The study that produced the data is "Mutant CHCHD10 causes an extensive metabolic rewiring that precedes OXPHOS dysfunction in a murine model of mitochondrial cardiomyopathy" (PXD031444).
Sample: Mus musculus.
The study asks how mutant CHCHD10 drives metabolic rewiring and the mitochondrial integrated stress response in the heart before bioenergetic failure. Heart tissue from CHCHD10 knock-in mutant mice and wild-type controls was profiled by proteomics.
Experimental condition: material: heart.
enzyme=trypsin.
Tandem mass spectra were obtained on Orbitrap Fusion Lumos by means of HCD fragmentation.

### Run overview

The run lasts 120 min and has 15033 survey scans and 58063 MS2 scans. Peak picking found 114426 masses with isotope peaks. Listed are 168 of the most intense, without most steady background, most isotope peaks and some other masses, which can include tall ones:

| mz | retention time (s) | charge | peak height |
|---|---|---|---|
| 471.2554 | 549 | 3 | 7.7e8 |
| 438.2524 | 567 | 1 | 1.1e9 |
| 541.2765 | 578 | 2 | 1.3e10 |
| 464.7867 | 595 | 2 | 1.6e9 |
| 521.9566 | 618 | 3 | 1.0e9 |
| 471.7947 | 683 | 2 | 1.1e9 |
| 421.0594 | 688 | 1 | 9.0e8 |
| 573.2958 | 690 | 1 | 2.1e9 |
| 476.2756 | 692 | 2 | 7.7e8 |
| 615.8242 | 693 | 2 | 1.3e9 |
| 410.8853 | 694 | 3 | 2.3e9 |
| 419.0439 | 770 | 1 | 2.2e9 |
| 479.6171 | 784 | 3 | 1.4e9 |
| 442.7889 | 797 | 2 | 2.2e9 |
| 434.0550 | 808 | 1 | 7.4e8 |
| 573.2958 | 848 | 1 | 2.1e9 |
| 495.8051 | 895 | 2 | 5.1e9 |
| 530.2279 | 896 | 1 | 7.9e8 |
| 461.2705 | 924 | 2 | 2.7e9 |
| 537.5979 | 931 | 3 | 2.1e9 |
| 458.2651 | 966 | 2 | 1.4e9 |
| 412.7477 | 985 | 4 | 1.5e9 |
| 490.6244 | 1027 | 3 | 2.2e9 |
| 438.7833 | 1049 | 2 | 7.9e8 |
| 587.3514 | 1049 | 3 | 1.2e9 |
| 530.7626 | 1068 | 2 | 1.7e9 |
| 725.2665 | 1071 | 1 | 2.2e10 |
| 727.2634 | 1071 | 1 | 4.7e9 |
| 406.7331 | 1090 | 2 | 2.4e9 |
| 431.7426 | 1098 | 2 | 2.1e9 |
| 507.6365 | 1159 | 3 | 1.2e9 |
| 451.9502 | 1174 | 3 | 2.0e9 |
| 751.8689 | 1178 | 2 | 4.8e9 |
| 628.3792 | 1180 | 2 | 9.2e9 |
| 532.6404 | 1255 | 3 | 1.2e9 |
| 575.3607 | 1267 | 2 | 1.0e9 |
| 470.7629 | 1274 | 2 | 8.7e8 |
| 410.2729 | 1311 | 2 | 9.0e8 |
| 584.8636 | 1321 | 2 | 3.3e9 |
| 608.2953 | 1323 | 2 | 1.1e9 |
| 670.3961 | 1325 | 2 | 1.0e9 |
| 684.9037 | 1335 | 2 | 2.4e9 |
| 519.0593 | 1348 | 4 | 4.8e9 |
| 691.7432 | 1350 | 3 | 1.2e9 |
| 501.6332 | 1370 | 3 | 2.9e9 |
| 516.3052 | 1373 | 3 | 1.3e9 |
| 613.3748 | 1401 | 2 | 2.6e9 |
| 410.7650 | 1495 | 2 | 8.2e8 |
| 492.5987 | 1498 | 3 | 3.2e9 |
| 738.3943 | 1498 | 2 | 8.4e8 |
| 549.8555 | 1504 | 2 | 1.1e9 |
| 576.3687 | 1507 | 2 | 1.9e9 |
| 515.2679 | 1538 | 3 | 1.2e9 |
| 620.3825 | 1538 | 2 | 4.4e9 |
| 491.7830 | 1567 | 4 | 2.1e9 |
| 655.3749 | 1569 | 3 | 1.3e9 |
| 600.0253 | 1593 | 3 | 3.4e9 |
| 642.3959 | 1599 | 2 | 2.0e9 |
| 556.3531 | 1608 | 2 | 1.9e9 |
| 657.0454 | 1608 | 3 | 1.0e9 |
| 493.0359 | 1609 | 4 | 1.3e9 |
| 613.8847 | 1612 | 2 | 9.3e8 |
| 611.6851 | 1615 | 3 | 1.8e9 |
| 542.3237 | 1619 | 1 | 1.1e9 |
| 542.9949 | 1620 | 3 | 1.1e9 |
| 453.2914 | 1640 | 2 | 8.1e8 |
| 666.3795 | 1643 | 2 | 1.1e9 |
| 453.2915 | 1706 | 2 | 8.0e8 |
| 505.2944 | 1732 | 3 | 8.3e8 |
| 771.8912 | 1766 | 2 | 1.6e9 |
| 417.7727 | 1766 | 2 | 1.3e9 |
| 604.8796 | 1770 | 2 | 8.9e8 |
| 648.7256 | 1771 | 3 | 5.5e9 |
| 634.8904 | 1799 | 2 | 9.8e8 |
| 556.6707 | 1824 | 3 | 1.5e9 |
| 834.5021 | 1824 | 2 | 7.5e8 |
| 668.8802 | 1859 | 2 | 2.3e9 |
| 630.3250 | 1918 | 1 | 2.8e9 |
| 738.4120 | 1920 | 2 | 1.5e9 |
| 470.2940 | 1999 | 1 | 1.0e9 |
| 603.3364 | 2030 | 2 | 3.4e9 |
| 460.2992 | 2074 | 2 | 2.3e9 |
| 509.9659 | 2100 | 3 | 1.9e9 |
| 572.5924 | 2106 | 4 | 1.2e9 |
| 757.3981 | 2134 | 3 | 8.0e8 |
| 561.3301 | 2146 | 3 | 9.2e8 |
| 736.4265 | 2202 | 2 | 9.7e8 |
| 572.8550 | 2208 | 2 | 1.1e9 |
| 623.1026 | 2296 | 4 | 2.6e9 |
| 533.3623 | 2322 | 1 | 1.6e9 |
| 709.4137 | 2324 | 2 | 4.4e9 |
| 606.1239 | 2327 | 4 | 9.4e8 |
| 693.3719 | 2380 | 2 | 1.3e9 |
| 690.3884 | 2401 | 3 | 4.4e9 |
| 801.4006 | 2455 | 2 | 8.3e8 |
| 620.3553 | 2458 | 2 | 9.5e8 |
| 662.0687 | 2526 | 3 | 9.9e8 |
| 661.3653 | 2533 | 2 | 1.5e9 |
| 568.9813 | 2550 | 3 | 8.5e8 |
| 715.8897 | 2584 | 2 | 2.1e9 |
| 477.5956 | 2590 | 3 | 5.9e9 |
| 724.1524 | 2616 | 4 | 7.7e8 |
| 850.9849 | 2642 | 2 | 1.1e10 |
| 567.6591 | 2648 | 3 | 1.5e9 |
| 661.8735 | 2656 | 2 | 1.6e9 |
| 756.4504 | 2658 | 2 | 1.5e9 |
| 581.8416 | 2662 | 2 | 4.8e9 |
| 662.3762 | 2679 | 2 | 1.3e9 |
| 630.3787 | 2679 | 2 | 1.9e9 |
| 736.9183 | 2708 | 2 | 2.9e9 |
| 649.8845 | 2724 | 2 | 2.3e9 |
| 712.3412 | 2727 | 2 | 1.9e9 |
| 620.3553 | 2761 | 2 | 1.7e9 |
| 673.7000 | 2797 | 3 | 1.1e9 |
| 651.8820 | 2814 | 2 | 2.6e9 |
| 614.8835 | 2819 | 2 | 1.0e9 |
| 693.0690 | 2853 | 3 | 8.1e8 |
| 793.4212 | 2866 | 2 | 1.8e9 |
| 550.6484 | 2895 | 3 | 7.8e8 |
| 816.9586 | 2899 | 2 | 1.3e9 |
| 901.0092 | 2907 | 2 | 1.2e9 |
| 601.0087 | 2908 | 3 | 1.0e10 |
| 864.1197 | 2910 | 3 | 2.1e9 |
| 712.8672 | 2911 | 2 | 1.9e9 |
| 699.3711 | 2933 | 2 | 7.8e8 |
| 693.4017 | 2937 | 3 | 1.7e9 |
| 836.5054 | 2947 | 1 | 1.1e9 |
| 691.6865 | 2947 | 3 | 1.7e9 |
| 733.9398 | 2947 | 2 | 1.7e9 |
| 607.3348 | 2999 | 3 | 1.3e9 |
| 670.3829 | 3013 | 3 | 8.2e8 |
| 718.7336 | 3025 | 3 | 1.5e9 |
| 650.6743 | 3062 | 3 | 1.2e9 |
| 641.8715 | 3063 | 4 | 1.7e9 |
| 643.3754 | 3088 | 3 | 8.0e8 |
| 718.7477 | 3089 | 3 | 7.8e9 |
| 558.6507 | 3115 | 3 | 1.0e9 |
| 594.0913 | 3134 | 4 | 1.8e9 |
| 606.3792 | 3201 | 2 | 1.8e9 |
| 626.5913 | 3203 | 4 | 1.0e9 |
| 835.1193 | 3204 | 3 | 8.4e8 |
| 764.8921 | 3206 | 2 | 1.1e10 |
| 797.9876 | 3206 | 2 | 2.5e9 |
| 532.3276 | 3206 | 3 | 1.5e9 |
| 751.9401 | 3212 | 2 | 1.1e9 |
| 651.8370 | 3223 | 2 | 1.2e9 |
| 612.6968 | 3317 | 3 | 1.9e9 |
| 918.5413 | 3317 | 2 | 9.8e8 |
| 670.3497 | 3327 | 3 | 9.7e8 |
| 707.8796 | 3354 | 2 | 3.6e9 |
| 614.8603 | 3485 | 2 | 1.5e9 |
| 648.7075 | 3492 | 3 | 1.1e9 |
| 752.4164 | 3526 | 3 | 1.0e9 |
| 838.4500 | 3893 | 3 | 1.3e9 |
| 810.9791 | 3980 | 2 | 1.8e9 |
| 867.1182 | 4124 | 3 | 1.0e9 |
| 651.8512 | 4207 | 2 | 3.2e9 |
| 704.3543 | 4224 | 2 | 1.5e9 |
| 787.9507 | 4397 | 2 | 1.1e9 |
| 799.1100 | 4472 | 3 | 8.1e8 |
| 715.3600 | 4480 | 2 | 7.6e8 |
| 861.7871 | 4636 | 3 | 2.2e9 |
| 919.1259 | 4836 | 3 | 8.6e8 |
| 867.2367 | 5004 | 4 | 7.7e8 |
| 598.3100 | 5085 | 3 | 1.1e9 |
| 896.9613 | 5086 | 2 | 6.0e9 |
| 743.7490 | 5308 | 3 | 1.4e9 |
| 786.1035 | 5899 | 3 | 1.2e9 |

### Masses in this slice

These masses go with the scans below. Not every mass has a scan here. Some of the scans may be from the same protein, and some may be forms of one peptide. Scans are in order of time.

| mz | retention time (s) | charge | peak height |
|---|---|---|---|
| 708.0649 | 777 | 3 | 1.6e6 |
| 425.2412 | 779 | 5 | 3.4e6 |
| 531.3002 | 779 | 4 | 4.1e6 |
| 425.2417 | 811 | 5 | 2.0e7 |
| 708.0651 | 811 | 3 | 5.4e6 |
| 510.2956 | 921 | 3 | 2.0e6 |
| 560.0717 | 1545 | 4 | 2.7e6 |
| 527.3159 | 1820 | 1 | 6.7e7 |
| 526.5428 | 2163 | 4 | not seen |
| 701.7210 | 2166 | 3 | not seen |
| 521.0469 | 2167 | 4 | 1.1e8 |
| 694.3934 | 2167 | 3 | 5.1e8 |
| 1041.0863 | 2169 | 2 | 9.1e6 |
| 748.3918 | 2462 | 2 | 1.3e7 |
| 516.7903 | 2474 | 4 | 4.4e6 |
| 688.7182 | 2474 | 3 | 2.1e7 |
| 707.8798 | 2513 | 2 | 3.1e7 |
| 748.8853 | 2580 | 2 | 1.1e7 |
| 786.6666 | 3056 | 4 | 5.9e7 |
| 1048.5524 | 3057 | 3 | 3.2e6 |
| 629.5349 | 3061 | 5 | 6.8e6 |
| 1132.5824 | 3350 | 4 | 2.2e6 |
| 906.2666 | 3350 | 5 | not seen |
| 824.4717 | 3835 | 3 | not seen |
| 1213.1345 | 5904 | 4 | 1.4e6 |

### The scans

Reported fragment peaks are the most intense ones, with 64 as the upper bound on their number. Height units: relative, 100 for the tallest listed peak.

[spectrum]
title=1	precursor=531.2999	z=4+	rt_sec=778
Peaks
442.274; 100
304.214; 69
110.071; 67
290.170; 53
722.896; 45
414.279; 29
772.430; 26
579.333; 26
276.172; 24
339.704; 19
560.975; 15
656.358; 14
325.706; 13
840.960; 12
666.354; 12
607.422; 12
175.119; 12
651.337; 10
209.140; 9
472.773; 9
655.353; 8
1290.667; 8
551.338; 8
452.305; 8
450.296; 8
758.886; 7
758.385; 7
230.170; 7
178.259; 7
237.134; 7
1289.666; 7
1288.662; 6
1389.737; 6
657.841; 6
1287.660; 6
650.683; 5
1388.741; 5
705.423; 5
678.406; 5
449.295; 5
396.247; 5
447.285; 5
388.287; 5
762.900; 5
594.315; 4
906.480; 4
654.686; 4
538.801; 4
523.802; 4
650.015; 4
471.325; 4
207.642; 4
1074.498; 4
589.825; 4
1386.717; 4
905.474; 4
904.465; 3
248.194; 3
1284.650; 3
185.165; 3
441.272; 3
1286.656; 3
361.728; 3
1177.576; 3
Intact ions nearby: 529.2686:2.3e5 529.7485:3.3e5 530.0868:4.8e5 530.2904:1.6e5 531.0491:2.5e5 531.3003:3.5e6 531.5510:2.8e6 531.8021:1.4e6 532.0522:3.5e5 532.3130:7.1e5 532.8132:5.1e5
Peptide matches:
  (tmtpro)-HHVLH(ox)DQNVDK(tmtpro)R | 90%
Explained peaks: 110.071 [Imm-H] | 175.119 [y1] | 209.140 [internal HV-CO] | 237.134 [internal HV] | 290.170 [b2 2+] | 304.214 [y2 2+] | 339.704 [b3 2+] | 361.728 [y3 2+] | 396.247 [b4 2+] | 414.279 [a1] | 442.274 [b1] | 472.773 [b5 2+] | 523.802 [y6-NH3 2+] | 551.338 [a2] | 560.975 [y11 3+] | 579.333 [b2] | 589.825 [y7 2+] | 594.315 [b7 2+] | 607.422 [y2] | 651.337 [b8 2+] | 657.841 [y8-NH3 2+] | 666.354 [y8 2+] | 678.406 [b3] | 705.423 [y3-NH3] | 722.896 [y9 2+] | 758.385 [b10 2+] | 758.886 [b10 2+ M+1] | 772.430 [y10 2+] | 840.960 [y11 2+] | 1284.650 [b8-NH3]

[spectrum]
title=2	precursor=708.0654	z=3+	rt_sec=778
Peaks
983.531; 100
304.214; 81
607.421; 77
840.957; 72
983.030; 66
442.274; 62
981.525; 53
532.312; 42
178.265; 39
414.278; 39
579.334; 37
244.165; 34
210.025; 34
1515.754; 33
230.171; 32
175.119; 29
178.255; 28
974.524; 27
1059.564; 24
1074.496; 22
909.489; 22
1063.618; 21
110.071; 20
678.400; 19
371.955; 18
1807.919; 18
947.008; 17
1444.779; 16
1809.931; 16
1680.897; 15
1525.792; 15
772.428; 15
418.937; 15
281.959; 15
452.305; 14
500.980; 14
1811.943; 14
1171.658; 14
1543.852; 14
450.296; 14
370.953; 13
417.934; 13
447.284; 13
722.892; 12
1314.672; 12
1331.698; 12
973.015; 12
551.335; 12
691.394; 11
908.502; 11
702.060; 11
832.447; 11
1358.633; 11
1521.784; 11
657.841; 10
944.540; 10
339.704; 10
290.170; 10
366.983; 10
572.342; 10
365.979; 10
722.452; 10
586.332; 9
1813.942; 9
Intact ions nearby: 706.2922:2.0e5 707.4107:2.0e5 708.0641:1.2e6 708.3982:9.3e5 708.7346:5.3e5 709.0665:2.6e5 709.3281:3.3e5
Same neutral mass as scan 1, at another charge and at about the same time. Shared peaks include that scan's b3, b3 2+, y1, y2, y2 2+, y9 2+, y10 2+ and y11 2+.
Peptide matches:
  (tmtpro)-HHVLH(ox)DQNVDK(tmtpro)R | 90%
Explained peaks: 110.071 [Imm-H] | 175.119 [y1] | 290.170 [b2 2+] | 304.214 [y2 2+] | 339.704 [b3 2+] | 414.278 [a1] | 442.274 [b1] | 532.312 [y6 2+] | 551.335 [a2] | 579.334 [b2] | 607.421 [y2] | 657.841 [y8-NH3 2+] | 678.400 [b3] | 702.060 [precursor-H2O 3+] | 722.452 [y3] | 722.892 [y9 2+] | 772.428 [y10 2+] | 832.447 [y11-NH3 2+] | 840.957 [y11 2+] | 944.540 [b5] | 1059.564 [b6] | 1063.618 [y6] | 1314.672 [y8-NH3] | 1331.698 [y8] | 1444.779 [y9] | 1515.754 [b10] | 1543.852 [y10] | 1680.897 [y11]

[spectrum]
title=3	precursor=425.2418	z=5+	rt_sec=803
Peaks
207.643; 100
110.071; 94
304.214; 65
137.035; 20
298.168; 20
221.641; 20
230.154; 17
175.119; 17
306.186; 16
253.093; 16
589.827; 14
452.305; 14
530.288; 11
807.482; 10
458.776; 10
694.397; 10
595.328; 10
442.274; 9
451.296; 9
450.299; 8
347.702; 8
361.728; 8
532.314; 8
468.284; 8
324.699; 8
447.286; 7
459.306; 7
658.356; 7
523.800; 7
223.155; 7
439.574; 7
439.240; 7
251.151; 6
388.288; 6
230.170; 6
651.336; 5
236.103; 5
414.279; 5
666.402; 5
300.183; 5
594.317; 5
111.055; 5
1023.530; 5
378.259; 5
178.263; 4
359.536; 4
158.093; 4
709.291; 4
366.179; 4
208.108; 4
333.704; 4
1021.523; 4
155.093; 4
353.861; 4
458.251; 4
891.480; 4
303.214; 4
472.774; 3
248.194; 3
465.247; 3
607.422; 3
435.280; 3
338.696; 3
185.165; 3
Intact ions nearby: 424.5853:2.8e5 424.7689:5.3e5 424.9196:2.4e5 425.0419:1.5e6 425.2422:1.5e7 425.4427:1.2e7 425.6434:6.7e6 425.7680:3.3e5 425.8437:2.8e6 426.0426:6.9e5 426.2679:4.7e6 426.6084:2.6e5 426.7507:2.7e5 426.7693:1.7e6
The same neutral mass as scan 2, in a different charge state and at about the same time. A modification may sit on another residue here, which would move the fragments between the two sites. The peaks in common include that scan's b1, y1, y2, y2 2+ and y6 2+.
Peptide matches:
  (tmtpro)-HH(ox)VLHDQNVDK(tmtpro)R | 90%
Explained peaks: 110.071 [Imm-H] | 158.093 [y1-NH3] | 175.119 [y1] | 221.641 [b1 2+] | 223.155 [internal LH-CO] | 251.151 [internal LH] | 253.093 [internal HD] | 298.168 [b2 2+] | 304.214 [y2 2+] | 338.696 [b3-H2O 2+] | 347.702 [b3 2+] | 353.861 [b6 3+] | 361.728 [y3 2+] | 366.179 [internal LHD] | 414.279 [a1] | 439.240 [y8 3+] | 439.574 [y8 3+ M+1] | 442.274 [b1] | 465.247 [internal VLHD] | 468.284 [y5 2+] | 472.774 [b5 2+] | 523.800 [y6-NH3 2+] | 530.288 [b6 2+] | 532.314 [y6 2+] | 589.827 [y7 2+] | 594.317 [b7 2+] | 595.328 [b2] | 607.422 [y2] | 651.336 [b8 2+] | 658.356 [y8 2+] | 666.402 [a3] | 694.397 [b3] | 807.482 [b4]

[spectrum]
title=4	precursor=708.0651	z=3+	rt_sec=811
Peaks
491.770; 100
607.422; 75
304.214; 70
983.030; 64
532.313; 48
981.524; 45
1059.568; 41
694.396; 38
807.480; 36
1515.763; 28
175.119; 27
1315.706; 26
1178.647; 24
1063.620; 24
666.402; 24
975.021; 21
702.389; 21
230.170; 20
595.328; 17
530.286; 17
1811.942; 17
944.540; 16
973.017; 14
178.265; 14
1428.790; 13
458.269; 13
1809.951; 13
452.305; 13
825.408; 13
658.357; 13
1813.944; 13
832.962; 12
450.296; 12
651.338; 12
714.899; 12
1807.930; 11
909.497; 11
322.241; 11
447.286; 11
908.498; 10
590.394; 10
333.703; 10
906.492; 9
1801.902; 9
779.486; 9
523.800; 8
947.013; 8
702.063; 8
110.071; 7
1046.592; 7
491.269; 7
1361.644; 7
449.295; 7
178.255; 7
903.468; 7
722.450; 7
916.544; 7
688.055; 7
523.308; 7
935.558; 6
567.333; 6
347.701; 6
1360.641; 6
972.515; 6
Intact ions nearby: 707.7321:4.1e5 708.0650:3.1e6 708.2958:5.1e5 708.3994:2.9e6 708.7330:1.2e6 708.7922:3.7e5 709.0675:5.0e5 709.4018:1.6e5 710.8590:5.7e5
The same neutral mass as scan 3, in a different charge state and at about the same time. A modification may sit on another residue here, which would move the fragments between the two sites. Shared peaks include that scan's b4, b6 2+, b8 2+, y1, y2, y2 2+, y6 2+ and y8 2+.
Peptide matches:
  (tmtpro)-H(ox)HVLHDQNVDK(tmtpro)R | 90%
Explained peaks: 110.071 [Imm-H] | 175.119 [y1] | 304.214 [y2 2+] | 347.701 [b3 2+] | 458.269 [b1] | 523.308 [y6-H2O 2+] | 523.800 [y6-NH3 2+] | 530.286 [b6 2+] | 532.313 [y6 2+] | 567.333 [a2] | 590.394 [y2-NH3] | 595.328 [b2] | 607.422 [y2] | 651.338 [b8 2+] | 658.357 [y8 2+] | 666.402 [a3] | 694.396 [b3] | 702.063 [precursor-H2O 3+] | 702.389 [precursor-NH3 3+] | 714.899 [y9 2+] | 722.450 [y3] | 779.486 [a4] | 807.480 [b4] | 832.962 [y11 2+] | 916.544 [a5] | 935.558 [y5] | 944.540 [b5] | 1046.592 [y6-NH3] | 1059.568 [b6] | 1063.620 [y6] | 1178.647 [y7] | 1315.706 [y8] | 1428.790 [y9] | 1515.763 [b10]

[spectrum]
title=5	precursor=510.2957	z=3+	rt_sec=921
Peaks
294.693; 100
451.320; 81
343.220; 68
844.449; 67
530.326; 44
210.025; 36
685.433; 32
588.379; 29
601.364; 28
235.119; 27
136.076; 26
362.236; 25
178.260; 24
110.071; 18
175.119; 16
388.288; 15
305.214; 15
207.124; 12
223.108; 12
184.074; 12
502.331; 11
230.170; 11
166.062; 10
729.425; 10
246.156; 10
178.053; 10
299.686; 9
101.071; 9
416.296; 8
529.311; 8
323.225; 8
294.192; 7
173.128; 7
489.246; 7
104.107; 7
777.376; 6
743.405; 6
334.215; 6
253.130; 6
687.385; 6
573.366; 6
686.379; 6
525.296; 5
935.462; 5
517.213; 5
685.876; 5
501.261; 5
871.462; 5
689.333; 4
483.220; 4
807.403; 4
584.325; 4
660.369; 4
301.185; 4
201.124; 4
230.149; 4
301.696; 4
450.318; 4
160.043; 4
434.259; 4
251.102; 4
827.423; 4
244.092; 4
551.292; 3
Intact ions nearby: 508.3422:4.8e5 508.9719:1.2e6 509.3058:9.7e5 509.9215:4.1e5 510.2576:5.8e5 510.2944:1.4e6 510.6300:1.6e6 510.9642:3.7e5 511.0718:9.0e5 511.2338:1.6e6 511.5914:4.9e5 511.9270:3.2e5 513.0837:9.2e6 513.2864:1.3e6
Peptide matches:
  (tmtpro)-GPAAQDPHK(tmtpro) | 99%
Explained peaks: 101.071 [Imm-Q] | 110.071 [Imm-H] | 207.124 [internal PH-CO] | 235.119 [internal PH] | 244.092 [internal QD] | 294.693 [y2 2+] | 305.214 [intact tag] | 343.220 [y3 2+] | 362.236 [b1] | 451.320 [y1] | 483.220 [internal PAAQD] | 502.331 [a3] | 530.326 [b3] | 573.366 [a4] | 584.325 [y8 2+] | 588.379 [y2] | 601.364 [b4] | 685.433 [y3] | 729.425 [b5] | 827.423 [b6-NH3] | 844.449 [b6]

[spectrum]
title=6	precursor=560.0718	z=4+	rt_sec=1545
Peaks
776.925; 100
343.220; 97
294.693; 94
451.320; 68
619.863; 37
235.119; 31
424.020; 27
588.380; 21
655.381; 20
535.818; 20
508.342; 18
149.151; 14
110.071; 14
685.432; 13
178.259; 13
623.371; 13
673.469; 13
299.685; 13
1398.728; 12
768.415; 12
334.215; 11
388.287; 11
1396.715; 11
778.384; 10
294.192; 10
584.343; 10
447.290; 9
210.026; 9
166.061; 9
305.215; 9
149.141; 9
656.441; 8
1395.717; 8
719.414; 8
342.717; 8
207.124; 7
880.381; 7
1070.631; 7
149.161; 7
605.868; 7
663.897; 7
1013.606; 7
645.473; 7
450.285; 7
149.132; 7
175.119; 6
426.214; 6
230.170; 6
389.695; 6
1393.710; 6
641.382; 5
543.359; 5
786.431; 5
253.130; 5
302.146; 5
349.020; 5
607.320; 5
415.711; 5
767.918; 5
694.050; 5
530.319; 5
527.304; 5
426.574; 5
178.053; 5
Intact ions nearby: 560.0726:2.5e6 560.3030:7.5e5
Compared with scan 5, the neutral mass is about 708.39 Da heavier. Shared peaks include that scan's y1, y2, y2 2+, y3 and y3 2+. Moved by the same mass: that scan's b1 to 1070.631 (b7 here).
Peptide matches:
  (tmtpro)-RVIPENGPAAQDPHK(tmtpro) | 99%
Explained peaks: 110.071 [Imm-H] | 207.124 [internal PH-CO] | 235.119 [internal PH] | 294.693 [y2 2+] | 305.215 [intact tag] | 343.220 [y3 2+] | 450.285 [b5 2+] | 451.320 [y1] | 527.304 [b7-NH3 2+] | 535.818 [b7 2+] | 543.359 [b2-NH3] | 584.343 [b8 2+] | 588.380 [y2] | 619.863 [b9 2+] | 645.473 [a3] | 655.381 [b10 2+] | 656.441 [b3-NH3] | 673.469 [b3] | 685.432 [y3] | 719.414 [b11 2+] | 767.918 [b12-H2O 2+] | 768.415 [b12-NH3 2+] | 776.925 [b12 2+] | 1013.606 [b6] | 1070.631 [b7]

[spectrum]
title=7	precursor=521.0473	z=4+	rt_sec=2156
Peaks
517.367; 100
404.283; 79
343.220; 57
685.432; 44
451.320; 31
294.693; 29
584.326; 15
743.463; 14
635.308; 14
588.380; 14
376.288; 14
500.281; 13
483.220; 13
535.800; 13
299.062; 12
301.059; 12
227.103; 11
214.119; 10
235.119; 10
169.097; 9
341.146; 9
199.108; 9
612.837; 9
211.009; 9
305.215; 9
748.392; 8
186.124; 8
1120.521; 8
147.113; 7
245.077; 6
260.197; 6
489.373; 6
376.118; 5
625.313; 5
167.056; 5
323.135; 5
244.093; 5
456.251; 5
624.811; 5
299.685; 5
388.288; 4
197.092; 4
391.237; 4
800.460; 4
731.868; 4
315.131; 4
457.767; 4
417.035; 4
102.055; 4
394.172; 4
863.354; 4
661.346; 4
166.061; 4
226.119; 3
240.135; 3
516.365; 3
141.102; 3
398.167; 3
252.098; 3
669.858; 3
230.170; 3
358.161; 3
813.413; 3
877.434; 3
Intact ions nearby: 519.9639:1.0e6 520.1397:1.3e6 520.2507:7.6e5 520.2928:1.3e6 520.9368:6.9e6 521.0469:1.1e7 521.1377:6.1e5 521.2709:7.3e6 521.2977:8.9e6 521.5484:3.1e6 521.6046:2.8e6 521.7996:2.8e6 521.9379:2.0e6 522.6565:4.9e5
Compared with scan 6, this peptide measures about 156.10 Da lighter. Recurring here: scan 6's y1, y2, y2 2+, y3 and y3 2+. Moved by the same mass: that scan's b3 to 517.367 (b2 here).
Peptide matches:
  (tmtpro)-VIPENGPAAQDPHK(tmtpro) | 99%
Explained peaks: 102.055 [Imm-E] | 141.102 [internal PA-CO] | 169.097 [internal PA] | 199.108 [internal PE-CO] | 226.119 [internal GPA] | 227.103 [internal PE] | 235.119 [internal PH] | 240.135 [internal PAA] | 244.093 [internal EN] | 294.693 [y2 2+] | 305.215 [intact tag] | 315.131 [internal AQD] | 323.135 [internal PEN-H2O] | 341.146 [internal PEN] | 343.220 [y3 2+] | 376.288 [a1] | 398.167 [internal PENG] | 404.283 [b1] | 451.320 [y1] | 456.251 [y5-NH3 2+] | 483.220 [internal PAAQD] | 489.373 [a2] | 500.281 [y6 2+] | 517.367 [b2] | 535.800 [y7 2+] | 584.326 [y8 2+] | 588.380 [y2] | 612.837 [y9 2+] | 661.346 [y10-NH3 2+] | 669.858 [y10 2+] | 685.432 [y3] | 743.463 [b4] | 800.460 [y4]

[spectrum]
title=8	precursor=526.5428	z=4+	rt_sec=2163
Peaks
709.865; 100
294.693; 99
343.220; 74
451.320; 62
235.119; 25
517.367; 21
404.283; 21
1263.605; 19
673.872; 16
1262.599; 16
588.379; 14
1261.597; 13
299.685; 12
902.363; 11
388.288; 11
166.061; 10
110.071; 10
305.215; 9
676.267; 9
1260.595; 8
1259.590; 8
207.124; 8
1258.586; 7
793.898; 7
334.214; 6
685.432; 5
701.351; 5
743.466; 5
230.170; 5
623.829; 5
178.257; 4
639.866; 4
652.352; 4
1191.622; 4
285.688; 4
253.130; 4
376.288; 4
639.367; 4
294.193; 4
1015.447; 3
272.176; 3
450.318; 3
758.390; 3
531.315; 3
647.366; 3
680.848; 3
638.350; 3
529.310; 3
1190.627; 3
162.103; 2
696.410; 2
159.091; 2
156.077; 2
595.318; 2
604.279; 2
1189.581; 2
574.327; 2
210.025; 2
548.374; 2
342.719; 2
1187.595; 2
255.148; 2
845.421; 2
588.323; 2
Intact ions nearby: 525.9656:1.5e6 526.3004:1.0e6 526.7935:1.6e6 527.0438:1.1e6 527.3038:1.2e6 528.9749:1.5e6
Against scan 7, this peptide measures about 21.98 Da heavier. Shared peaks include that scan's b1, b2, b4, y1, y2, y2 2+, y3 and y3 2+. Shifted by that mass, divided by the ion's charge: scan 7's y8 2+ to 595.318, y9 2+ to 623.829, y10 2+ to 680.848.
Peptide matches:
  (tmtpro)-VIPENGPAAQDPHK(tmtpro), carrying a sodium ion in place of a proton (+21.982 Da) at an undetermined site | 90%
Explained peaks: 110.071 [Imm-H] | 207.124 [internal PH-CO] | 235.119 [internal PH] | 294.693 [y2 2+] | 305.215 [intact tag] | 343.220 [y3 2+] | 376.288 [a1] | 404.283 [b1] | 451.320 [y1] | 517.367 [b2] | 588.379 [y2] | 595.318 [y8 2+] | 623.829 [y9 2+] | 680.848 [y10 2+] | 685.432 [y3] | 743.466 [b4] | 793.898 [y12 2+]

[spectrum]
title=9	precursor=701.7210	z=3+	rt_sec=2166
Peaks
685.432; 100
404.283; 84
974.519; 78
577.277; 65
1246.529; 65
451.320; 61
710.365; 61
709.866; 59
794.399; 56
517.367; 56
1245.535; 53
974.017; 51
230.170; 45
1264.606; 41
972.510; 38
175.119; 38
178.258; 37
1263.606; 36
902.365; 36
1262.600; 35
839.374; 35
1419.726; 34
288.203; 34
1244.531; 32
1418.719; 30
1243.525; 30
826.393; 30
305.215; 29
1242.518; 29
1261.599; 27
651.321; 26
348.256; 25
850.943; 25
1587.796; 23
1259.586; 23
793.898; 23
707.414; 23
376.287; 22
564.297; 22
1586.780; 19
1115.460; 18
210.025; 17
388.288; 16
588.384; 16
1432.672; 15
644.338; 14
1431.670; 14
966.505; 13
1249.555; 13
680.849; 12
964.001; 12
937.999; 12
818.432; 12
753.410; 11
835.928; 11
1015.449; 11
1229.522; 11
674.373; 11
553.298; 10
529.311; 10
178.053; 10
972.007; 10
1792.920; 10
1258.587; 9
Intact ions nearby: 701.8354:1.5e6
Peptide matches:
  (tmtpro)-VIPENGPAAQDPHK(tmtpro), carrying a sodium ion in place of a proton (+21.982 Da) at an undetermined site | 40%
  another sequence or form | 60%
Explained peaks: 305.215 [intact tag] | 376.287 [a1] | 404.283 [b1] | 451.320 [y1] | 517.367 [b2] | 588.384 [y2] | 680.849 [y10 2+] | 685.432 [y3] | 793.898 [y12 2+] | 1418.719 [b11] | 1419.726 [b11 M+1] | 1586.780 [y12] | 1587.796 [y12 M+1]

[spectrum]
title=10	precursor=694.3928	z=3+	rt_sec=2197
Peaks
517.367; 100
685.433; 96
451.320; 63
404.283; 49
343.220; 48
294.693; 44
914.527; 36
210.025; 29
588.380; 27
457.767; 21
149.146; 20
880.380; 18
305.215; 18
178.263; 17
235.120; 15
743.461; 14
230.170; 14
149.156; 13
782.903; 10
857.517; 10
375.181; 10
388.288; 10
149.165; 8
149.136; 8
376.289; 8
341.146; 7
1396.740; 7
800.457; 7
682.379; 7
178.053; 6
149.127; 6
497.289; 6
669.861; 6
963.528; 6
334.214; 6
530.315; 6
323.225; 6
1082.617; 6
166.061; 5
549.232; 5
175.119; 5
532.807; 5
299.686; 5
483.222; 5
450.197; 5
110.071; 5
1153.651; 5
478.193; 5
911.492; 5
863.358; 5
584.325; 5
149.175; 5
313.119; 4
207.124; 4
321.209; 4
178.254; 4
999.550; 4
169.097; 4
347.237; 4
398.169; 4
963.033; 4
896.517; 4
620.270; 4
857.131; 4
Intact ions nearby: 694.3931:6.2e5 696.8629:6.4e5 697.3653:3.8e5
Same neutral mass as scan 7, at another charge. The peaks in common include scan 7's y1, y2, y2 2+, y3, y3 2+, y4, y8 2+ and y10 2+.
Peptide matches:
  (tmtpro)-VIPENGPAAQDPHK(tmtpro) | 99%
Explained peaks: 110.071 [Imm-H] | 169.097 [internal PA] | 207.124 [internal PH-CO] | 235.120 [internal PH] | 294.693 [y2 2+] | 305.215 [intact tag] | 341.146 [internal PEN] | 343.220 [y3 2+] | 376.289 [a1] | 398.169 [internal PENG] | 404.283 [b1] | 451.320 [y1] | 483.222 [internal PAAQD] | 517.367 [b2] | 584.325 [y8 2+] | 588.380 [y2] | 669.861 [y10 2+] | 685.433 [y3] | 743.461 [b4] | 782.903 [y12 2+] | 800.457 [y4] | 896.517 [b6-H2O] | 911.492 [y5-NH3] | 914.527 [b6] | 999.550 [y6] | 1082.617 [b8] | 1153.651 [b9] | 1396.740 [b11]

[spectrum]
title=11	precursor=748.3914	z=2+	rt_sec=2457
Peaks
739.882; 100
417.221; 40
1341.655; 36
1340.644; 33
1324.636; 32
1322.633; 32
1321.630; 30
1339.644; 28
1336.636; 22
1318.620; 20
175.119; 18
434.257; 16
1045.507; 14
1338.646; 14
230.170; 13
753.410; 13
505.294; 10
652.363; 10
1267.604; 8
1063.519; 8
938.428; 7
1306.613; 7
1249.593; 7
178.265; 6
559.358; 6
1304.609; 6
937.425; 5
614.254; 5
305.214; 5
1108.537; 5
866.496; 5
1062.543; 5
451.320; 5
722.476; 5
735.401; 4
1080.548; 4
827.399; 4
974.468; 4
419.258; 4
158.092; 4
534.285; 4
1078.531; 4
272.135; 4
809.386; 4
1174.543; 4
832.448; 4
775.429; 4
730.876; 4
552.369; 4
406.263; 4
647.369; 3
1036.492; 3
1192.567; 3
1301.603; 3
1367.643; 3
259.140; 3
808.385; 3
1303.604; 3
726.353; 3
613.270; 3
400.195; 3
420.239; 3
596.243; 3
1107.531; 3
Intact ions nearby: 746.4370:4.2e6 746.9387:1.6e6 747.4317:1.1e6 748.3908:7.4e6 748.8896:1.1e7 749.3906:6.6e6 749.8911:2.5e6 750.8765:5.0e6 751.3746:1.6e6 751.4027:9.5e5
Peptide matches:
  (tmtpro)-NMEEEVAITR | 99%
Explained peaks: 158.092 [y1-NH3] | 175.119 [y1] | 259.140 [y2-NH3] | 305.214 [intact tag] | 419.258 [b1] | 559.358 [y5] | 739.882 [precursor-NH3 2+] | 808.385 [b4] | 937.425 [b5] | 1036.492 [b6] | 1107.531 [b7]

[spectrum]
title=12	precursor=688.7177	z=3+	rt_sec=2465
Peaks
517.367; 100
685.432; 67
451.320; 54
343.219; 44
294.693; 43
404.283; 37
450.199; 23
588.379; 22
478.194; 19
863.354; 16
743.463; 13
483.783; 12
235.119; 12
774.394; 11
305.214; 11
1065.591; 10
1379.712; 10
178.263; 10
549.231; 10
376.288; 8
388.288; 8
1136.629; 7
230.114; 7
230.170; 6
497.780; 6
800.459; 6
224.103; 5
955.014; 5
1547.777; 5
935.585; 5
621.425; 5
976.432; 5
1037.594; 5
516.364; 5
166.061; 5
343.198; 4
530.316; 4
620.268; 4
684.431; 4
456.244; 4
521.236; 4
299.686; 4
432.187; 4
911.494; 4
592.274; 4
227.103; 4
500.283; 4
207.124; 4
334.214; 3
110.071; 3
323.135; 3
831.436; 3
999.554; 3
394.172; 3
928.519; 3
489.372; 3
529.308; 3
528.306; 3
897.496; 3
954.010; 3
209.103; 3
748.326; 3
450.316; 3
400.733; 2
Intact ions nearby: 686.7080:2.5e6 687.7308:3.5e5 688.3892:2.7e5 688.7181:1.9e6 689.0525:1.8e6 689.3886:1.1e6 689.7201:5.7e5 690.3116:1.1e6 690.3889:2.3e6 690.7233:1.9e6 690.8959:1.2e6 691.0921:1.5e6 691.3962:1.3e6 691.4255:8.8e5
Compared with scan 10, the neutral mass is about 17.03 Da lighter. Recurring here: scan 10's b4, y1, y2, y2 2+, y3, y3 2+, y4 and y6. Moved by the same mass, divided by the ion's charge: that scan's b6 to 897.496, b8 to 1065.591, b9 to 1136.629, b11 to 1379.712, y12 2+ to 774.394.
Peptide matches:
  (tmtpro)-VIPEN(-nh3)GPAAQDPHK(tmtpro) | 70%
  another sequence or form | 30%
Explained peaks: 110.071 [Imm-H] | 207.124 [internal PH-CO] | 227.103 [internal PE] | 235.119 [internal PH] | 294.693 [y2 2+] | 305.214 [intact tag] | 323.135 [internal N(-nh3)GPA] | 343.219 [y3 2+] | 376.288 [a1] | 400.733 [y4 2+] | 404.283 [b1] | 451.320 [y1] | 456.244 [y5-NH3 2+] | 478.194 [internal PEN(-nh3)GP] | 489.372 [a2] | 500.283 [y6 2+] | 517.367 [b2] | 549.231 [internal PEN(-nh3)GPA] | 588.379 [y2] | 685.432 [y3] | 743.463 [b4] | 774.394 [y12 2+] | 800.459 [y4] | 897.496 [b6] | 911.494 [y5-NH3] | 928.519 [y5] | 999.554 [y6] | 1037.594 [a8] | 1065.591 [b8] | 1136.629 [b9] | 1379.712 [b11] | 1547.777 [y12]

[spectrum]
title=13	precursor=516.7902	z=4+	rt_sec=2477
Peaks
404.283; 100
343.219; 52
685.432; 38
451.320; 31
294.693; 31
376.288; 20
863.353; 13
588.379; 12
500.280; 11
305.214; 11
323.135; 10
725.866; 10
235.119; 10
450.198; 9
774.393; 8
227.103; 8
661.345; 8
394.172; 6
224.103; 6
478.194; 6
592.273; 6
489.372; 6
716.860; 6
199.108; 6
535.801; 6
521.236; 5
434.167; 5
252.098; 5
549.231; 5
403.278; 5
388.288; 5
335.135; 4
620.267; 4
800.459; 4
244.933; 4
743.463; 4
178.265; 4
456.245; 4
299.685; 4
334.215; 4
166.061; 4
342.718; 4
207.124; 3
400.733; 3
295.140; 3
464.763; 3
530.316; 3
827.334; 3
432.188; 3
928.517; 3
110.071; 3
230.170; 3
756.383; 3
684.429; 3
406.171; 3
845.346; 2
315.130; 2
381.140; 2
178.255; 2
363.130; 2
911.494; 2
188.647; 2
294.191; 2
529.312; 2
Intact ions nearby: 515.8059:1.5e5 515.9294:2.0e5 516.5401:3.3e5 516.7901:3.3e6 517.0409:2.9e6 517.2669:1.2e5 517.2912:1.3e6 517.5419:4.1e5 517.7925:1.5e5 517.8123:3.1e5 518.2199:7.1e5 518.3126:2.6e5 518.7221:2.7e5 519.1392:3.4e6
Against scan 10, the neutral mass is about 17.02 Da lighter. Shared peaks include that scan's b1, b4, y1, y2, y2 2+, y3, y3 2+ and y4. Shifted by that mass, divided by the ion's charge: scan 10's y10 2+ to 661.345, y12 2+ to 774.393.
Peptide matches:
  (tmtpro)-VIPEN(-nh3)GPAAQDPHK(tmtpro) | 70%
  another sequence or form | 30%
Explained peaks: 110.071 [Imm-H] | 199.108 [internal PE-CO] | 207.124 [internal PH-CO] | 227.103 [internal PE] | 235.119 [internal PH] | 252.098 [internal N(-nh3)GP] | 294.693 [y2 2+] | 305.214 [intact tag] | 315.130 [internal AQD] | 323.135 [internal N(-nh3)GPA] | 343.219 [y3 2+] | 376.288 [a1] | 381.140 [internal PEN(-nh3)G] | 400.733 [y4 2+] | 404.283 [b1] | 451.320 [y1] | 456.245 [y5-NH3 2+] | 464.763 [y5 2+] | 478.194 [internal PEN(-nh3)GP] | 489.372 [a2] | 500.280 [y6 2+] | 535.801 [y7 2+] | 549.231 [internal PEN(-nh3)GPA] | 588.379 [y2] | 661.345 [y10 2+] | 685.432 [y3] | 716.860 [y11-H2O 2+] | 725.866 [y11 2+] | 743.463 [b4] | 774.393 [y12 2+] | 800.459 [y4] | 911.494 [y5-NH3] | 928.517 [y5]

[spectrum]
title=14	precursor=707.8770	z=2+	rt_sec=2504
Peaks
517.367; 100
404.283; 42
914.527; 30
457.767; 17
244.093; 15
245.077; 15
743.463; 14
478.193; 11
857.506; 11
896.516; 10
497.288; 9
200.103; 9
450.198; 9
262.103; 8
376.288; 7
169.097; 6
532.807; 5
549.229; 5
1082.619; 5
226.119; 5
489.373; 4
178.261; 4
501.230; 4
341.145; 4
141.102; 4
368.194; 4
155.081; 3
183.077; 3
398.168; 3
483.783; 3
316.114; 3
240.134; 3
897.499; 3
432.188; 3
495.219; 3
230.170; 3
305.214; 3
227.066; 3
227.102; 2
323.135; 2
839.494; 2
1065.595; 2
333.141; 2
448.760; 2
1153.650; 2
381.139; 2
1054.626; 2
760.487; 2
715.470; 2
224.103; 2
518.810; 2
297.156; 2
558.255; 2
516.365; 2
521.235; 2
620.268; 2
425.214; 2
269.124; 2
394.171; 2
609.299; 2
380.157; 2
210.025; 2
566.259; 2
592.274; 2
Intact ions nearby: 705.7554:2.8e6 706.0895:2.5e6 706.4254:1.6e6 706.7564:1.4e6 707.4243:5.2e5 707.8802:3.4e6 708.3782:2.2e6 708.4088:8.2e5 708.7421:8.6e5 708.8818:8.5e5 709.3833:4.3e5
Against scan 10, this peptide measures about 666.42 Da lighter. The peaks in common include that scan's b1, b2, b4, b6, b8 and b9. Shifted by that mass: scan 10's y6 to 333.141 (y3 here).
Peptide matches:
  (tmtpro)-VIPENGPAAQD | 99%
Explained peaks: 141.102 [internal PA-CO] | 155.081 [internal GP] | 169.097 [internal PA] | 200.103 [internal AQ] | 226.119 [internal GPA] | 227.102 [internal PE] | 240.134 [internal PAA] | 244.093 [y2-H2O] | 245.077 [y2-NH3] | 262.103 [y2] | 269.124 [internal NGP] | 297.156 [internal GPAA] | 305.214 [intact tag] | 316.114 [y3-NH3] | 323.135 [internal PEN-H2O] | 333.141 [y3] | 341.145 [internal PEN] | 368.194 [internal PAAQ] | 376.288 [a1] | 398.168 [internal PENG] | 404.283 [b1] | 489.373 [a2] | 495.219 [internal PENGP] | 501.230 [y5] | 517.367 [b2] | 558.255 [y6] | 566.259 [internal PENGPA] | 715.470 [a4] | 743.463 [b4] | 839.494 [b5-H2O] | 857.506 [b5] | 896.516 [b6-H2O] | 897.499 [b6-NH3] | 914.527 [b6] | 1054.626 [a8] | 1065.595 [b8-NH3] | 1082.619 [b8] | 1153.650 [b9]

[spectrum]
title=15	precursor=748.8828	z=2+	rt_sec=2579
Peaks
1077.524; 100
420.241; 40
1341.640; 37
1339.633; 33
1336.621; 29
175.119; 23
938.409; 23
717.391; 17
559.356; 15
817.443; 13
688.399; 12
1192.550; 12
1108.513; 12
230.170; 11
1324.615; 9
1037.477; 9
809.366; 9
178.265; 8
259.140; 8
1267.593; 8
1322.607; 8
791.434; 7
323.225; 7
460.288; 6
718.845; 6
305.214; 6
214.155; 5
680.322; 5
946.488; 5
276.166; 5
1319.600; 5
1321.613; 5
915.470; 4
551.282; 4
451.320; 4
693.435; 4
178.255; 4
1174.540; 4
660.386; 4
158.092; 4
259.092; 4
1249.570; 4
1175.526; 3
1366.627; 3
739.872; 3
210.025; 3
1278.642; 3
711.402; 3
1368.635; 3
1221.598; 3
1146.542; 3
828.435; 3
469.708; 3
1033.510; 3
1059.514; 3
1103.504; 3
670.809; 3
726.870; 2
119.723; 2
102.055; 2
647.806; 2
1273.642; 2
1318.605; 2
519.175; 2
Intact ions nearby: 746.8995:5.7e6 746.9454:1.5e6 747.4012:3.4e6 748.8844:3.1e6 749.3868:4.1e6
Against scan 11, this peptide measures about 0.98 Da heavier. Recurring here: that scan's y1 and y5. Shifted by that mass: scan 11's b1 to 420.241, b4 to 809.366, b5 to 938.409, b6 to 1037.477, b7 to 1108.513.
Peptide matches:
  (tmtpro)-N(deam)MEEEVAITR | 99%
Explained peaks: 102.055 [Imm-E] | 158.092 [y1-NH3] | 175.119 [y1] | 259.092 [internal EE] | 259.140 [y2-NH3] | 276.166 [y2] | 305.214 [intact tag] | 420.241 [b1] | 460.288 [y4] | 519.175 [internal MEEE] | 551.282 [b2] | 559.356 [y5] | 680.322 [b3] | 688.399 [y6] | 739.872 [precursor-H2O 2+] | 809.366 [b4] | 817.443 [y7] | 938.409 [b5] | 946.488 [y8] | 1037.477 [b6] | 1059.514 [y9-H2O] | 1077.524 [y9] | 1108.513 [b7] | 1221.598 [b8]

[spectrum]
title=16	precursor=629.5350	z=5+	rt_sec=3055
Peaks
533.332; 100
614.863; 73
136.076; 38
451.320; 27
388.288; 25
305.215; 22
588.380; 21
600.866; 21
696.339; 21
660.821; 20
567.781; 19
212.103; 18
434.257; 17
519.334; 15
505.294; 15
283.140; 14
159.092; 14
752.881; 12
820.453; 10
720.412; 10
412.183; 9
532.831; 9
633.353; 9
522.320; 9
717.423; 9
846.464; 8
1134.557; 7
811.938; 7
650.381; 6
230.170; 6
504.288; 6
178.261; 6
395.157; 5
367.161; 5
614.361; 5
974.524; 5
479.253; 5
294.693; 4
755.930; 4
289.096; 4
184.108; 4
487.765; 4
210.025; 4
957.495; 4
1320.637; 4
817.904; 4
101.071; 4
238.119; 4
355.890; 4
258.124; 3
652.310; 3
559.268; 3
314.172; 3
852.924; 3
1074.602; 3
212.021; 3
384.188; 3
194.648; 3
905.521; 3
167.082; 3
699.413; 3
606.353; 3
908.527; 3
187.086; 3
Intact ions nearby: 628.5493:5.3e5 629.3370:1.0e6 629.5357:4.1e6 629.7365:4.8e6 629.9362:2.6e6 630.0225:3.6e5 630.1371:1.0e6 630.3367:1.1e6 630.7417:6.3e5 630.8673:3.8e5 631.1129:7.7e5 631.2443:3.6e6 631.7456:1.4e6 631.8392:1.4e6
Peptide matches:
  (tmtpro)-EAQK(tmtpro)YPNAELAWC(cam)QEEHK(tmtpro) | 99%
Explained peaks: 101.071 [Imm-Q] | 136.076 [Imm-Y] | 159.092 [Imm-W] | 184.108 [internal PN-CO] | 212.103 [internal PN] | 258.124 [internal AW] | 283.140 [internal PNA] | 289.096 [internal C(cam)Q] | 294.693 [y2 2+] | 305.215 [intact tag] | 314.172 [internal AEL] | 412.183 [internal PNAE] | 434.257 [b1] | 451.320 [y1] | 479.253 [y5-NH3 2+] | 487.765 [y5 2+] | 505.294 [b2] | 533.332 [b4 2+] | 559.268 [y6-NH3 2+] | 567.781 [y6 2+] | 588.380 [y2] | 606.353 [b5-NH3 2+] | 614.863 [b5 2+] | 633.353 [b3] | 652.310 [y7-NH3 2+] | 660.821 [y7 2+] | 696.339 [y8 2+] | 699.413 [y3-H2O] | 717.423 [y3] | 720.412 [b7 2+] | 752.881 [y9 2+] | 755.930 [b8 2+] | 811.938 [b9-NH3 2+] | 820.453 [b9 2+] | 846.464 [y4] | 852.924 [y11 2+] | 957.495 [y5-NH3] | 974.524 [y5] | 1134.557 [y6] | 1320.637 [y7]

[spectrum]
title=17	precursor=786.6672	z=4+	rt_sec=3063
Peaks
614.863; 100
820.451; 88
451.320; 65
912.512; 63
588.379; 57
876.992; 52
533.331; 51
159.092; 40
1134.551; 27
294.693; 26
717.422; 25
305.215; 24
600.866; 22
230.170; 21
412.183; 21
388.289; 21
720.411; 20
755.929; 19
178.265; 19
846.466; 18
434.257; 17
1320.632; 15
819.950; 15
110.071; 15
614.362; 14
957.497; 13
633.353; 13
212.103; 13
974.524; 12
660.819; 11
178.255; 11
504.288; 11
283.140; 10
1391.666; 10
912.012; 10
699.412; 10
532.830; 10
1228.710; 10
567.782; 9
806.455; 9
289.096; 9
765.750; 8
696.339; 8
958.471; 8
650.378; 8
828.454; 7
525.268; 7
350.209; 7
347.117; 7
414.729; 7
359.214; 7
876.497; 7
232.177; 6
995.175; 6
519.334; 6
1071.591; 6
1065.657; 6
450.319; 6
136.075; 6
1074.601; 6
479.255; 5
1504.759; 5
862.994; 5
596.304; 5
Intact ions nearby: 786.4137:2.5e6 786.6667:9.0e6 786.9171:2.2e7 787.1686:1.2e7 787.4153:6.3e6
Same neutral mass as scan 16, in a different charge state and at about the same time. Recurring here: scan 16's y3, y4, y5, y6, y6 2+, y7, y7 2+ and y8 2+.
Peptide matches:
  (tmtpro)-EAQK(tmtpro)YPNAELAWC(cam)QEEHK(tmtpro) | 99%
Explained peaks: 110.071 [Imm-H] | 136.075 [Imm-Y] | 159.092 [Imm-W] | 212.103 [internal PN] | 283.140 [internal PNA] | 289.096 [internal C(cam)Q] | 294.693 [y2 2+] | 305.215 [intact tag] | 347.117 [internal WC(cam)] | 350.209 [y3-H2O 2+] | 359.214 [y3 2+] | 412.183 [internal PNAE] | 414.729 [y4-H2O 2+] | 434.257 [b1] | 451.320 [y1] | 479.255 [y5-NH3 2+] | 525.268 [internal PNAEL] | 533.331 [b4 2+] | 567.782 [y6 2+] | 588.379 [y2] | 596.304 [internal PNAELA] | 614.863 [b5 2+] | 633.353 [b3] | 660.819 [y7 2+] | 696.339 [y8 2+] | 699.412 [y3-H2O] | 717.422 [y3] | 720.411 [b7 2+] | 755.929 [b8 2+] | 820.451 [b9 2+] | 828.454 [y4-H2O] | 846.466 [y4] | 876.992 [b10 2+] | 912.512 [b11 2+] | 957.497 [y5-NH3] | 958.471 [y13 2+] | 974.524 [y5] | 1065.657 [b4] | 1134.551 [y6] | 1228.710 [b5] | 1320.632 [y7] | 1391.666 [y8] | 1504.759 [y9]

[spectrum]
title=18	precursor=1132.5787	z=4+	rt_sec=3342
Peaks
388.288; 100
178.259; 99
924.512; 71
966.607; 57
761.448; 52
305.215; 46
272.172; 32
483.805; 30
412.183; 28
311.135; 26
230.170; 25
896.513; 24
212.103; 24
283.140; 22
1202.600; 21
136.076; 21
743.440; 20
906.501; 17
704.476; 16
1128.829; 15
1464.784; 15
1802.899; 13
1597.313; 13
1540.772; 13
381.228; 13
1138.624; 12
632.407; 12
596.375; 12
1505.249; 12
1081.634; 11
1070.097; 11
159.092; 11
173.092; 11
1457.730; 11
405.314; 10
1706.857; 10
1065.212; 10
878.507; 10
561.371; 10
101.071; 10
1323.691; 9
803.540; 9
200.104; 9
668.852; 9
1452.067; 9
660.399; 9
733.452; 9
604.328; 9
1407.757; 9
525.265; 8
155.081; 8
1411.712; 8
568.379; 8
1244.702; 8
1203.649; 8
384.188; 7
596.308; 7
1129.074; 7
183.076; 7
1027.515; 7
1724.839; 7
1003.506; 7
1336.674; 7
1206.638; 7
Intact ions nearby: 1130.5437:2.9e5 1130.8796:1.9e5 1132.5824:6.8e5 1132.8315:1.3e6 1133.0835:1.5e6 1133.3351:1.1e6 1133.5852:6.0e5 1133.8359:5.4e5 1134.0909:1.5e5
Peptide matches:
  EAQK(tmtpro)YPNAELAWC(cam)QEEHK(tmtpro)NQGYYDYVK(tmtpro)PR | 99%
Explained peaks: 101.071 [Imm-Q] | 136.076 [Imm-Y] | 159.092 [Imm-W] | 173.092 [a2] | 183.076 [b2-H2O] | 200.104 [internal AQ] | 212.103 [internal PN] | 272.172 [y2] | 283.140 [internal PNA] | 305.215 [intact tag] | 311.135 [b3-H2O] | 381.228 [b4 2+] | 412.183 [internal PNAE] | 483.805 [y5 2+] | 525.265 [internal PNAEL] | 561.371 [internal QK(tmtpro)] | 568.379 [internal K(tmtpro)Y-CO] | 596.308 [internal PNAELA] | 596.375 [internal K(tmtpro)Y] | 632.407 [internal AQK(tmtpro)] | 704.476 [y3] | 733.452 [a4] | 743.440 [b4-H2O] | 761.448 [b4] | 803.540 [y4] | 896.513 [a5] | 906.501 [b5-H2O] | 924.512 [b5] | 966.607 [y5] | 1003.506 [y18 3+] | 1070.097 [y12 2+] | 1081.634 [y6] | 1138.624 [y13 2+] | 1206.638 [b8] | 1244.702 [y7] | 1407.757 [y8] | 1411.712 [y17 2+] | 1464.784 [y9]

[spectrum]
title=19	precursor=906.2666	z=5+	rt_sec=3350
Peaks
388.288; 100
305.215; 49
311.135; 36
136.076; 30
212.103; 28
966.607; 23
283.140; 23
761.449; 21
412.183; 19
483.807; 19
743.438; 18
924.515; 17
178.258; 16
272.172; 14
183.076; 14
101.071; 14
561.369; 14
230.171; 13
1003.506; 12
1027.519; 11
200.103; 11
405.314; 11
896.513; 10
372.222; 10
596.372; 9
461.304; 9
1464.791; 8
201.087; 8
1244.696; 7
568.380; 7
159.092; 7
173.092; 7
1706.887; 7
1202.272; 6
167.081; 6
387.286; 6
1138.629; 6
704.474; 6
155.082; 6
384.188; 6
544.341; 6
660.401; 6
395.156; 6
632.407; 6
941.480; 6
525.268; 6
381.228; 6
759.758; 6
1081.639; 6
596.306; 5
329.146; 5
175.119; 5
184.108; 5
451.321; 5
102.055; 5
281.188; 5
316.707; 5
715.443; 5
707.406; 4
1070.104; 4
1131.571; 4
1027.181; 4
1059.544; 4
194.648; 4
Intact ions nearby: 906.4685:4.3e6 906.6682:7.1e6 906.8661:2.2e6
The same neutral mass as scan 18, in a different charge state and at about the same time. Recurring here: scan 18's y5, y5 2+, y6, y7, y9, y12 2+, y13 2+ and y18 3+.
Peptide matches:
  EAQK(tmtpro)YPNAELAWC(cam)QEEHK(tmtpro)NQGYYDYVK(tmtpro)PR | 99%
Explained peaks: 101.071 [Imm-Q] | 102.055 [a1] | 136.076 [Imm-Y] | 159.092 [Imm-W] | 173.092 [a2] | 175.119 [y1] | 183.076 [b2-H2O] | 184.108 [internal PN-CO] | 200.103 [internal AQ] | 201.087 [b2] | 212.103 [internal PN] | 272.172 [y2] | 283.140 [internal PNA] | 305.215 [intact tag] | 311.135 [b3-H2O] | 329.146 [b3] | 372.222 [b4-H2O 2+] | 381.228 [b4 2+] | 412.183 [internal PNAE] | 483.807 [y5 2+] | 525.268 [internal PNAEL] | 561.369 [internal QK(tmtpro)] | 568.380 [internal K(tmtpro)Y-CO] | 596.306 [internal PNAELA] | 596.372 [internal K(tmtpro)Y] | 632.407 [internal AQK(tmtpro)] | 704.474 [y3] | 743.438 [b4-H2O] | 761.449 [b4] | 896.513 [a5] | 924.515 [b5] | 941.480 [y17 3+] | 966.607 [y5] | 1003.506 [y18 3+] | 1027.181 [y19 3+] | 1027.519 [y19 3+ M+1] | 1070.104 [y12 2+] | 1081.639 [y6] | 1131.571 [y22 3+] | 1138.629 [y13 2+] | 1244.696 [y7] | 1464.791 [y9] | 1706.887 [y11]

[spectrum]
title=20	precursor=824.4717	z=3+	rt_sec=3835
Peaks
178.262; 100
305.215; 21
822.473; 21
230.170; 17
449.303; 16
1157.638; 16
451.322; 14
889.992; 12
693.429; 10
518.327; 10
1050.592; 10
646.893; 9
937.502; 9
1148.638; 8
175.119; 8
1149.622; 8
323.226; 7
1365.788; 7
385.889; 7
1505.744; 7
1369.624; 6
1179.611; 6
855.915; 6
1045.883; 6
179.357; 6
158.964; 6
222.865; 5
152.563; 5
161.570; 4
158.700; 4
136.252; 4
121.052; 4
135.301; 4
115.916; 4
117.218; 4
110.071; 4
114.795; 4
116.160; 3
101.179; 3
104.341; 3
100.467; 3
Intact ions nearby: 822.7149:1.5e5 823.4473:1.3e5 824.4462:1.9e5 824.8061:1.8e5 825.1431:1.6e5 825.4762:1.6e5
Peptide matches: no reliable match

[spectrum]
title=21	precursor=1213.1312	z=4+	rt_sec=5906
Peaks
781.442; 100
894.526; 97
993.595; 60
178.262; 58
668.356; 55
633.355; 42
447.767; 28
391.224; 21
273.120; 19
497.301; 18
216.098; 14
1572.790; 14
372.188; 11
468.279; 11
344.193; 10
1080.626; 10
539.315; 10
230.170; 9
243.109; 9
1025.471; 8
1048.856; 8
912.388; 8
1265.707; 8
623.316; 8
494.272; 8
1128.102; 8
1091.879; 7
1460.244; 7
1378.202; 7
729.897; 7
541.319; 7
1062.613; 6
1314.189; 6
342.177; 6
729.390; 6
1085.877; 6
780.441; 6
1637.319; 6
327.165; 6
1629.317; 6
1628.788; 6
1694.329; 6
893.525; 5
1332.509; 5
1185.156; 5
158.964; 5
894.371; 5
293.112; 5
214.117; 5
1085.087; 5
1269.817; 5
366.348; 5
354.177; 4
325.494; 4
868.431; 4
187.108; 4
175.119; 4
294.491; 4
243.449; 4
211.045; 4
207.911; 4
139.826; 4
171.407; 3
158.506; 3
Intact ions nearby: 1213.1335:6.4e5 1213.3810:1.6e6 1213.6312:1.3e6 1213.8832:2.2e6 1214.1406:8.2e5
Peptide matches:
  (tmtpro)-YAELLVSQGVVNQPEYEEEISK(tmtpro)YDK(tmtpro)IC(cam)EEAFTR | 99%
Explained peaks: 175.119 [y1] | 187.108 [internal VS] | 214.117 [internal VN] | 216.098 [internal SQ] | 243.109 [internal NQ] | 273.120 [internal SQG] | 293.112 [internal EY] | 342.177 [internal VNQ] | 372.188 [internal VSQG] | 468.279 [b1] | 494.272 [y4] | 539.315 [b2] | 623.316 [y5] | 668.356 [b3] | 729.390 [y9 2+] | 729.897 [y9 2+ M+1] | 781.442 [b4] | 868.431 [y11 2+] | 894.371 [y7-H2O] | 894.526 [b5] | 912.388 [y7] | 993.595 [b6] | 1025.471 [y8] | 1048.856 [y20 3+] | 1062.613 [b7-H2O] | 1080.626 [b7] | 1128.102 [y13 2+] | 1265.707 [b9] | 1378.202 [y17 2+] | 1572.790 [y10]

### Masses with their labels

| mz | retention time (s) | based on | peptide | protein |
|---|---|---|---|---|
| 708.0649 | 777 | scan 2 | (tmtpro)-HHVLH(ox)DQNVDK(tmtpro)R | Ogdh |
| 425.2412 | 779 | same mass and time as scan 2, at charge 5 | (tmtpro)-HHVLH(ox)DQNVDK(tmtpro)R | Ogdh |
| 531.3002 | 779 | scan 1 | (tmtpro)-HHVLH(ox)DQNVDK(tmtpro)R | Ogdh |
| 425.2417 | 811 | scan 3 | (tmtpro)-HH(ox)VLHDQNVDK(tmtpro)R | Ogdh |
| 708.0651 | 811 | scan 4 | (tmtpro)-H(ox)HVLHDQNVDK(tmtpro)R | Ogdh |
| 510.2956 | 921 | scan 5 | (tmtpro)-GPAAQDPHK(tmtpro) | Ogdh |
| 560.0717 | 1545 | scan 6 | (tmtpro)-RVIPENGPAAQDPHK(tmtpro) | Ogdh |
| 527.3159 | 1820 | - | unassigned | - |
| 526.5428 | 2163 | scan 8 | (tmtpro)-VIPENGPAAQDPHK(tmtpro) with a sodium ion in place of a proton (+21.982 Da); the site is not settled | Ogdh |
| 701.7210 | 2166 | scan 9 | (tmtpro)-VIPENGPAAQDPHK(tmtpro) plus a sodium ion in place of a proton (+21.982 Da), site not determined (only a guess) | Ogdh, if the peptide is right |
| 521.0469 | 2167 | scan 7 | (tmtpro)-VIPENGPAAQDPHK(tmtpro) | Ogdh |
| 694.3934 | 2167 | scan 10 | (tmtpro)-VIPENGPAAQDPHK(tmtpro) | Ogdh |
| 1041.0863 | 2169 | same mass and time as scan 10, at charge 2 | (tmtpro)-VIPENGPAAQDPHK(tmtpro) | Ogdh |
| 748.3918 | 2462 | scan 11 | (tmtpro)-NMEEEVAITR | Ogdh |
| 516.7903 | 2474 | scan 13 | (tmtpro)-VIPEN(-nh3)GPAAQDPHK(tmtpro) (uncertain) | Ogdh, if the peptide is right |
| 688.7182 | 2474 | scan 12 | (tmtpro)-VIPEN(-nh3)GPAAQDPHK(tmtpro) (uncertain) | Ogdh, if the peptide is right |
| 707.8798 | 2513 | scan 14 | (tmtpro)-VIPENGPAAQD | Ogdh |
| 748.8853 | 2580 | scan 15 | (tmtpro)-N(deam)MEEEVAITR | Ogdh |
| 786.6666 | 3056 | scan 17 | (tmtpro)-EAQK(tmtpro)YPNAELAWC(cam)QEEHK(tmtpro) | Ogdh |
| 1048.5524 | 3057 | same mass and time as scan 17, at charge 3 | (tmtpro)-EAQK(tmtpro)YPNAELAWC(cam)QEEHK(tmtpro) | Ogdh |
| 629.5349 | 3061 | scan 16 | (tmtpro)-EAQK(tmtpro)YPNAELAWC(cam)QEEHK(tmtpro) | Ogdh |
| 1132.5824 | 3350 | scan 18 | EAQK(tmtpro)YPNAELAWC(cam)QEEHK(tmtpro)NQGYYDYVK(tmtpro)PR | Ogdh |
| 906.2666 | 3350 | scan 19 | EAQK(tmtpro)YPNAELAWC(cam)QEEHK(tmtpro)NQGYYDYVK(tmtpro)PR | Ogdh |
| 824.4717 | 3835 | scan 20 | unassigned | - |
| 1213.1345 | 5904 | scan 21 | (tmtpro)-YAELLVSQGVVNQPEYEEEISK(tmtpro)YDK(tmtpro)IC(cam)EEAFTR | Ogdh |

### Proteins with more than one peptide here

- Scans 1, 2, 3, 4, 5, 6, 7, 8, 10, 11, 14, 15, 16, 17, 18, 19 and 21: 9 peptides of 2-oxoglutarate dehydrogenase complex component E1 (Ogdh, Q60597). These scans cover residues 540-572, 687-698, 883-897, 920-929 and 944-972 of its 1023 residues. Scans 9, 12 and 13 may belong here too.